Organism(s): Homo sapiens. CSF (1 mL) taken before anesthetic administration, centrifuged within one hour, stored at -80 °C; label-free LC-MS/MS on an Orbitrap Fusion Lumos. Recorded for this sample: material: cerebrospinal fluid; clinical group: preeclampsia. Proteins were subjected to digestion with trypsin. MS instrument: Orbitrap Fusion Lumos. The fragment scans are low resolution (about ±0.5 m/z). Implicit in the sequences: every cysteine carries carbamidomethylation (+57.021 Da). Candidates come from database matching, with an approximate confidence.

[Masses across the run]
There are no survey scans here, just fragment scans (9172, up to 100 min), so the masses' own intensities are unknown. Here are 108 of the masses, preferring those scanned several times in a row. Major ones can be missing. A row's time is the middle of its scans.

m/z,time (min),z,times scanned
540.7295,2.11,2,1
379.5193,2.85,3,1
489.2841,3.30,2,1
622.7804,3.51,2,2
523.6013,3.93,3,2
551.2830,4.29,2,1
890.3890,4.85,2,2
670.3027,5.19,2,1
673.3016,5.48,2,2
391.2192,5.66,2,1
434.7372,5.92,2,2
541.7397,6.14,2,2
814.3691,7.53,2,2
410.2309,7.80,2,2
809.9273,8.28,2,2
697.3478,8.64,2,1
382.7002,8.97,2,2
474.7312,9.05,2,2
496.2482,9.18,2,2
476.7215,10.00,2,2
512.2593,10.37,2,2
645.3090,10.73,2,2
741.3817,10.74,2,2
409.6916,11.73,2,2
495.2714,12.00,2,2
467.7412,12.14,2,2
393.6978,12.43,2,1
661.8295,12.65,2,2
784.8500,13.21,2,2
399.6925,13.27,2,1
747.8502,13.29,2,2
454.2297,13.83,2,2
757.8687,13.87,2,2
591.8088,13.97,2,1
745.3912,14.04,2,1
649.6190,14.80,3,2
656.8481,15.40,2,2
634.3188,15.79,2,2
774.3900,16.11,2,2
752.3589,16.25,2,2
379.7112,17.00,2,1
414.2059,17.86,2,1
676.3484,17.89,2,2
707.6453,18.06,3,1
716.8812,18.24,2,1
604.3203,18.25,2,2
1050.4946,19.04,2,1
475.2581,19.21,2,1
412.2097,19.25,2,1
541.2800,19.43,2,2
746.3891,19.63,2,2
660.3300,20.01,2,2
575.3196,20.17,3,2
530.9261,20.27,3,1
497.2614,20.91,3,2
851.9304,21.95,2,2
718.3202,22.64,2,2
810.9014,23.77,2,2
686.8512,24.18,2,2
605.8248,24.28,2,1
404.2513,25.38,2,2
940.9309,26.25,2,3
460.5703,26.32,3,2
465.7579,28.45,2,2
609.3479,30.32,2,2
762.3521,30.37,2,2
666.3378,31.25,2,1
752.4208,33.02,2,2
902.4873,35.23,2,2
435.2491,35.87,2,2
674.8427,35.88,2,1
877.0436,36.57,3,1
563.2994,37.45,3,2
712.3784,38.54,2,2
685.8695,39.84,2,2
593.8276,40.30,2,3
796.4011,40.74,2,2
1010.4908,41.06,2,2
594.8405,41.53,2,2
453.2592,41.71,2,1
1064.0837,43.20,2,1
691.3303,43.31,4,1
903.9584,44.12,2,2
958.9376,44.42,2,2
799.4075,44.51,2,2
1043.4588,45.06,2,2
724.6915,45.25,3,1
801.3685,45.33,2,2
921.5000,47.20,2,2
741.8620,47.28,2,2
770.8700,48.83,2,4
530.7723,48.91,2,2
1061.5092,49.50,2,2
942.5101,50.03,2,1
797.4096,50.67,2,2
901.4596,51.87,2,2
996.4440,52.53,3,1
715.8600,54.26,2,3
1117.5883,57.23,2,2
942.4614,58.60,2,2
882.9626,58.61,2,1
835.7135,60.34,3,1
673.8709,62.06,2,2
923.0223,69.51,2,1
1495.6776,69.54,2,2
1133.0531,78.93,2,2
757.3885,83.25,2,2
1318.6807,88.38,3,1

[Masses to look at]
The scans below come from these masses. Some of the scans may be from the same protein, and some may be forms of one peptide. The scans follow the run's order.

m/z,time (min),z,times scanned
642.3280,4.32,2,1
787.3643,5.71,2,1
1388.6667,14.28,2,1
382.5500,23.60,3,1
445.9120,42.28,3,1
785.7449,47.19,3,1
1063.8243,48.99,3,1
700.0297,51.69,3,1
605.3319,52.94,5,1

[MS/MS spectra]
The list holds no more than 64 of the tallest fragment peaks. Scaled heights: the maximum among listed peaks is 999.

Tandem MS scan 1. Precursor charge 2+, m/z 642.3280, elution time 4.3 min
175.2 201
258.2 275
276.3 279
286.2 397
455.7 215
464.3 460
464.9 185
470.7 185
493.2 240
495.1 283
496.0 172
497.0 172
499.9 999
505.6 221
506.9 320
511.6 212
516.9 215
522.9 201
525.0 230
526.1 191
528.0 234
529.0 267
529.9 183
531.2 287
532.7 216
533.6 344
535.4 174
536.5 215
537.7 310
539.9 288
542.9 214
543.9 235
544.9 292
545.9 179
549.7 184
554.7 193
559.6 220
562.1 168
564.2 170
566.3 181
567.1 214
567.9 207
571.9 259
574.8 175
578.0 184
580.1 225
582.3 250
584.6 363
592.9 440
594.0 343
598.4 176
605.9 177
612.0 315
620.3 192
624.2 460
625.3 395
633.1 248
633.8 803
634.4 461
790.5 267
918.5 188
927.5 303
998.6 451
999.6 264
Labelled peaks: 175.2 [y1] | 258.2 [a2 or y2-H2O] | 276.3 [y2] | 286.2 [b2] | 464.3 [y7 2+] | 499.9 [y8 2+] | 533.6 [y4] | 633.8 [parent-H2O 2+] | 790.5 [y6] | 927.5 [y7] | 998.6 [y8] | 999.6 [y8 isotope]
Call: WVAHQEKETR
Posterior probability: 0.99
From: Multiple epidermal growth factor-like domains protein 8 (MEGF8, Q7Z7M0)

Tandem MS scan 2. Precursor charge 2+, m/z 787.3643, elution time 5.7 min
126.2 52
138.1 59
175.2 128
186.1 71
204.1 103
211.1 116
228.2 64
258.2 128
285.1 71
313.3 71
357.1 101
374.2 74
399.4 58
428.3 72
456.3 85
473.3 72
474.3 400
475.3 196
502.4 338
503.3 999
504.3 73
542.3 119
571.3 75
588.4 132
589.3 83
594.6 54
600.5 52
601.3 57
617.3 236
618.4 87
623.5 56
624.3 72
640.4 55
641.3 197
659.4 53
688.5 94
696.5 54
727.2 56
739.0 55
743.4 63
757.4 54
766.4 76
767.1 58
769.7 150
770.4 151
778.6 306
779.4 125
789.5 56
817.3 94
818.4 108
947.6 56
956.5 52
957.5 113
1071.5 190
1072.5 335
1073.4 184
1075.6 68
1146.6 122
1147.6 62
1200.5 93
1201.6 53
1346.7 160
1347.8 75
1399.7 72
Labelled peaks: 175.2 [y1] | 211.1 [b2-NH3] | 374.2 [y3] | 428.3 [b4] | 474.3 [y8 2+] | 503.3 [y4] | 504.3 [y4 isotope] | 601.3 [y5-NH3] | 778.6 [parent-H2O 2+] | 818.4 [y7] | 947.6 [y8] | 956.5 [b9] | 1071.5 [b10] | 1075.6 [y9] | 1146.6 [y10] | 1147.6 [y10 isotope] | 1200.5 [b11] | 1201.6 [b11 isotope] | 1346.7 [y12] | 1347.8 [y12 isotope] | 1399.7 [b13]
Call: ARAEAQEAEDQ(+0.98)QAR
Posterior probability: 0.80
Runners-up: ARAEAQ(+0.98)EAEDQQAR, 0.15
The peaks do not settle the modification site.
From: ProSAAS (PCSK1N, Q9UHG2)

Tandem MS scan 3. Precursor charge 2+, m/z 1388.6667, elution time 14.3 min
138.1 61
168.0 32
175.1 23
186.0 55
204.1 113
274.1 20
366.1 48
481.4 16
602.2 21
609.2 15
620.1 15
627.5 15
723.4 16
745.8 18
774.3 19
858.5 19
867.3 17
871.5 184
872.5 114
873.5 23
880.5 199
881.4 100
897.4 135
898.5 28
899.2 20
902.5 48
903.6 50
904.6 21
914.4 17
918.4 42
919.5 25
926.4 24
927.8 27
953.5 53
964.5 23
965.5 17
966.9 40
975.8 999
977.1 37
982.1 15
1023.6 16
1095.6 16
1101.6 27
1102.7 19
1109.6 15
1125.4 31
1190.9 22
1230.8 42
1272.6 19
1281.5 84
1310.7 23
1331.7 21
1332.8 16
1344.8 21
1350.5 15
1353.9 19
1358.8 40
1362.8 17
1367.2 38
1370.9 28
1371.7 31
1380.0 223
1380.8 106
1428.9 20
Labelled peaks: 175.1 [y1] | 880.5 [y7-NH3] | 881.4 [y7-NH3 isotope] | 897.4 [y7] | 898.5 [y7 isotope] | 964.5 [b9] | 965.5 [b9 isotope] | 975.8 [y17 2+] | 1101.6 [b10] | 1102.7 [b10 isotope] | 1109.6 [y9] | 1281.5 [y23 2+] | 1380.0 [parent-H2O 2+]
Call: SQPSQPSDHHETPPAAPDRNPQNIR
Posterior probability: 0.99
From: Neural cell adhesion molecule L1-like protein (CHL1, O00533)

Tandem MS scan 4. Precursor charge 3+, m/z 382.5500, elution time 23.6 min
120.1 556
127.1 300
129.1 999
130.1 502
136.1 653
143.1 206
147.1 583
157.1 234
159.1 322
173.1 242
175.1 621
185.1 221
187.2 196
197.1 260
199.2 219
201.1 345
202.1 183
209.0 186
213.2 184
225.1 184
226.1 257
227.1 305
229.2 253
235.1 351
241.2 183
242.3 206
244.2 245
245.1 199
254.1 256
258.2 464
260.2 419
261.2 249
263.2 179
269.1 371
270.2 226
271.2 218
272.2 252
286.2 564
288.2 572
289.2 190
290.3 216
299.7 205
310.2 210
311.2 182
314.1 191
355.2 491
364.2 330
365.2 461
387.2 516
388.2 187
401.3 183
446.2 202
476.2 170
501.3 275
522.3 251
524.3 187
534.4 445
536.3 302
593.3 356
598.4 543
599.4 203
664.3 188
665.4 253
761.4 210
Labelled peaks: 157.1 [y1-H2O] | 173.1 [a2] | 175.1 [y1] | 201.1 [b2] | 242.3 [b6-H2O 2+] | 258.2 [b3] | 288.2 [y2] | 401.3 [y3] | 501.3 [b6]
Call: EAGGSVMLILR
Posterior probability: 0.75
Runners-up: KEEPGAFVIR, 0.10
The fragments do not clearly separate these candidates.
From: Isoform 2 of RNA polymerase II-associated factor 1 homolog (PAF1, Q8N7H5-2) (or a close relative), if the peptide is right

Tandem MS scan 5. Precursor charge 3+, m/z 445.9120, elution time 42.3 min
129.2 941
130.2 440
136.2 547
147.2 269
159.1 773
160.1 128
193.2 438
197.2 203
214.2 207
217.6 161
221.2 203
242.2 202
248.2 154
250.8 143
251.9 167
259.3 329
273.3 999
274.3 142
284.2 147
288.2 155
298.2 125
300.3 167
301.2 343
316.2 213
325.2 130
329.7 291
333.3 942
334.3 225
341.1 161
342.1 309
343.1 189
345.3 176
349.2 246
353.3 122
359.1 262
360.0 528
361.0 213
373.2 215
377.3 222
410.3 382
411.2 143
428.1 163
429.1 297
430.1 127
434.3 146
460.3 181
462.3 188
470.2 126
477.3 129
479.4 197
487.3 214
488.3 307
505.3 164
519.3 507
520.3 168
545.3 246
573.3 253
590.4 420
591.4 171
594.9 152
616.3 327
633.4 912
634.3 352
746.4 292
Labelled peaks: 129.2 [y1-H2O] | 136.2 [imm(Y)] | 147.2 [y1] | 159.1 [imm(W)] | 214.2 [a2] | 242.2 [b2] | 316.2 [y2-NH3] | 333.3 [y2] | 434.3 [a4] | 462.3 [b4] | 519.3 [y3] | 520.3 [y3 isotope] | 590.4 [b5] | 591.4 [b5 isotope] | 633.4 [y4] | 634.3 [y4 isotope] | 746.4 [y5]
Call: LKGYQINWWK
Posterior probability: 0.90
From: Neural cell adhesion molecule L1-like protein (CHL1, O00533)

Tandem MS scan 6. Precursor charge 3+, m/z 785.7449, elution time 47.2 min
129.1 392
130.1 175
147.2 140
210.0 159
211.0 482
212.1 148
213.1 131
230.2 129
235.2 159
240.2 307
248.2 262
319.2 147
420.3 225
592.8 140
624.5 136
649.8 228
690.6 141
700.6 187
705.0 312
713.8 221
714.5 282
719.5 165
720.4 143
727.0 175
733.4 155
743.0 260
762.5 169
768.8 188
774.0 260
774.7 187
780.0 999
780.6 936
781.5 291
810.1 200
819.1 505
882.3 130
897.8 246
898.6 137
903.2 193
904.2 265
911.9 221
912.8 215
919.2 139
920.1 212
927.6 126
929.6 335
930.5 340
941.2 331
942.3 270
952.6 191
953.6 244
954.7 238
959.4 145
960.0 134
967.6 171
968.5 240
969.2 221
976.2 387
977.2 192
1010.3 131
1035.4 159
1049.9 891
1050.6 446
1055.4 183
Labelled peaks: 129.1 [y1-H2O] | 147.2 [y1] | 211.0 [y4 2+] | 230.2 [a2 or y2-H2O] | 240.2 [b2-H2O] | 248.2 [y2] | 319.2 [y3] | 420.3 [y4] | 592.8 [b8 2+] | 649.8 [b10 2+] | 705.0 [b11-H2O 2+] | 713.8 [b11 2+] | 719.5 [y6] | 743.0 [y18 3+] | 762.5 [b12 2+] | 780.0 [parent-H2O 3+] | 810.1 [b13-H2O 2+] | 819.1 [b13 2+] | 911.9 [b14 2+] | 919.2 [y15 2+] | 929.6 [y8] | 968.5 [b15 2+] | 976.2 [y16 2+] | 1049.9 [y17 2+]
Call: EKFNHRWWGGQPLWITATK
Posterior probability: 0.99
From: Autotaxin (ENPP2, Q13822)

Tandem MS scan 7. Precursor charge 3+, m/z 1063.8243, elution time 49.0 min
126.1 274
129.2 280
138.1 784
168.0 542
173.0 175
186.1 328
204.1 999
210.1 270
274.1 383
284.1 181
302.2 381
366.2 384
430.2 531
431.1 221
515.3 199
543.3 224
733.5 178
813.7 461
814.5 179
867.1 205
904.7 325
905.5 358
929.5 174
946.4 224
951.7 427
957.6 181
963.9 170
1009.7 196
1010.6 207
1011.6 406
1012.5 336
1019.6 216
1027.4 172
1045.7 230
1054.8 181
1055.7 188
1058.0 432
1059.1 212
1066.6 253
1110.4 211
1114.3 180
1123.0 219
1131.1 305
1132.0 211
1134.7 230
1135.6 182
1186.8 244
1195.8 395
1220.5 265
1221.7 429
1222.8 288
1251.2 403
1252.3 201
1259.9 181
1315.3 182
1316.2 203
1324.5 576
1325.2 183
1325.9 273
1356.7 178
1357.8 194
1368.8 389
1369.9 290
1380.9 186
Labelled peaks: 129.2 [y1-H2O] | 138.1 [y2 2+] | 173.0 [b2] | 274.1 [a3] | 284.1 [b3-H2O] | 302.2 [b3] | 430.2 [b4] | 515.3 [a5] | 543.3 [b5] | 904.7 [y8] | 929.5 [b8] | 951.7 [y16 2+] | 963.9 [y24 3+] | 1019.6 [y9] | 1058.0 [parent-H2O 3+] | 1066.6 [y18 2+] | 1131.1 [y19 2+] | 1134.7 [y10] | 1135.6 [y10 isotope] | 1186.8 [y20-H2O 2+ or b20 2+] | 1195.8 [y20 2+] | 1221.7 [y11] | 1222.8 [y11 isotope] | 1259.9 [y21 2+] | 1315.3 [y22-H2O 2+] | 1324.5 [y22 2+] | 1368.8 [y12] | 1369.9 [y12 isotope] | 1380.9 [y23 2+]
Call: DGEQIEQEEDDEKYIFSDDSSQLTIKK
Posterior probability: 0.99
From: Neural cell adhesion molecule 1 (NCAM1, P13591)

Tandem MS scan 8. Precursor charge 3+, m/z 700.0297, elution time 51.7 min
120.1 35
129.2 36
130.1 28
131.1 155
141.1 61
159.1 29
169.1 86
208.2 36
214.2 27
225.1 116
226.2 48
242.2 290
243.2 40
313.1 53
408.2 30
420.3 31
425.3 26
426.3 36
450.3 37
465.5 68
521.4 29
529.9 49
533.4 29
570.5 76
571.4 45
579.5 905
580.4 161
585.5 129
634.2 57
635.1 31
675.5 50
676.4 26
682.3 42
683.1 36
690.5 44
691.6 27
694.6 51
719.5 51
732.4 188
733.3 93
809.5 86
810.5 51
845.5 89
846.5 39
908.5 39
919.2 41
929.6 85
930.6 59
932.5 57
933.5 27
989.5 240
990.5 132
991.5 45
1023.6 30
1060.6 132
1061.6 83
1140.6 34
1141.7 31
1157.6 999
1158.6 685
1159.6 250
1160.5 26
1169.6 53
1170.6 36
Relative to scan 6, this peptide measures about 257.15 Da lighter. Recurring here: that scan's y4, y6, y8 and y15 2+. Shifted by that mass, divided by the ion's charge: scan 6's b10 2+ to 521.4 (b8 2+ here), b11 2+ to 585.5 (b9 2+ here), b13 2+ to 690.5 (b11 2+ here).
Labelled peaks: 129.2 [y1-H2O] | 159.1 [imm(W)] | 420.3 [y4] | 465.5 [y8 2+] | 521.4 [b8 2+] | 533.4 [y5] | 585.5 [b9 2+] | 690.5 [b11 2+] | 719.5 [y6] | 919.2 [y15 2+] | 929.6 [y8] | 930.6 [y8 isotope] | 1169.6 [b9] | 1170.6 [b9 isotope]
Call: FNHRWWGGQPLWITATK
Posterior probability: 0.90
From: Autotaxin (ENPP2, Q13822)

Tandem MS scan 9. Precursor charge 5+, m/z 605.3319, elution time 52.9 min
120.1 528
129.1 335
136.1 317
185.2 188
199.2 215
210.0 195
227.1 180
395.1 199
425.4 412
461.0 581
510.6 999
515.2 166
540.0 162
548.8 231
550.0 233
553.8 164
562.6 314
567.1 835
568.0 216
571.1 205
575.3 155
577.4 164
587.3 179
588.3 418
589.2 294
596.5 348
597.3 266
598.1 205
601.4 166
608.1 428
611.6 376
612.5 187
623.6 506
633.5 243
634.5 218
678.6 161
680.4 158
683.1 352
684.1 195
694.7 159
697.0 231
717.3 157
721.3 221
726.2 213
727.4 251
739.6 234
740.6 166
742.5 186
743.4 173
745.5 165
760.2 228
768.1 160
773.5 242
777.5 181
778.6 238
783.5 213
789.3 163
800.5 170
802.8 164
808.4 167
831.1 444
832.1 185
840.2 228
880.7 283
Labelled peaks: 136.1 [imm(Y)] | 425.4 [y8 2+] | 461.0 [y9 2+] | 562.6 [b11 2+] | 567.1 [y11 2+] | 623.6 [y12 2+] | 633.5 [b13 2+] | 683.1 [b14 2+] | 739.6 [b15 2+] | 768.1 [b16 2+] | 773.5 [y16 2+] | 783.5 [b8-NH3] | 800.5 [b8] | 831.1 [b18-H2O 2+] | 840.2 [b18 2+]
Call: AAPPSGRYSHVAAVLGGSVLLVAGGYSGRPR
Posterior probability: 0.90
From: Multiple epidermal growth factor-like domains protein 8 (MEGF8, Q7Z7M0)

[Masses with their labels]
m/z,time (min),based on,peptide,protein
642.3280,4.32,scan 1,WVAHQEKETR,MEGF8
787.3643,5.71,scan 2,ARAEAQEAEDQ(+0.98)QAR (site uncertain),PCSK1N
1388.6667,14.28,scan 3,SQPSQPSDHHETPPAAPDRNPQNIR,CHL1
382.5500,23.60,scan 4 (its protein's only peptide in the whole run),EAGGSVMLILR (uncertain),"PAF1 (or a close relative), if the peptide is right (rests on one peptide)"
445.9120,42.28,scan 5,LKGYQINWWK,CHL1
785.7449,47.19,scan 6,EKFNHRWWGGQPLWITATK,ENPP2
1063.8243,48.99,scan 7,DGEQIEQEEDDEKYIFSDDSSQLTIKK,NCAM1
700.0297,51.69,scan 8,FNHRWWGGQPLWITATK,ENPP2
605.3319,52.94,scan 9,AAPPSGRYSHVAAVLGGSVLLVAGGYSGRPR,MEGF8

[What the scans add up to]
- Scans 1 and 9: 2 peptides of Multiple epidermal growth factor-like domains protein 8 (MEGF8, Q7Z7M0). These scans cover residues 507-537 and 772-781 of its 2845 residues.
- Scans 3 and 5: 2 peptides of Neural cell adhesion molecule L1-like protein (CHL1, O00533). These scans cover residues 695-719 and 842-851 of its 1208 residues.
- Scans 6 and 8: 2 peptides of Autotaxin (ENPP2, Q13822). These scans cover residues 248-266 of its 863 residues.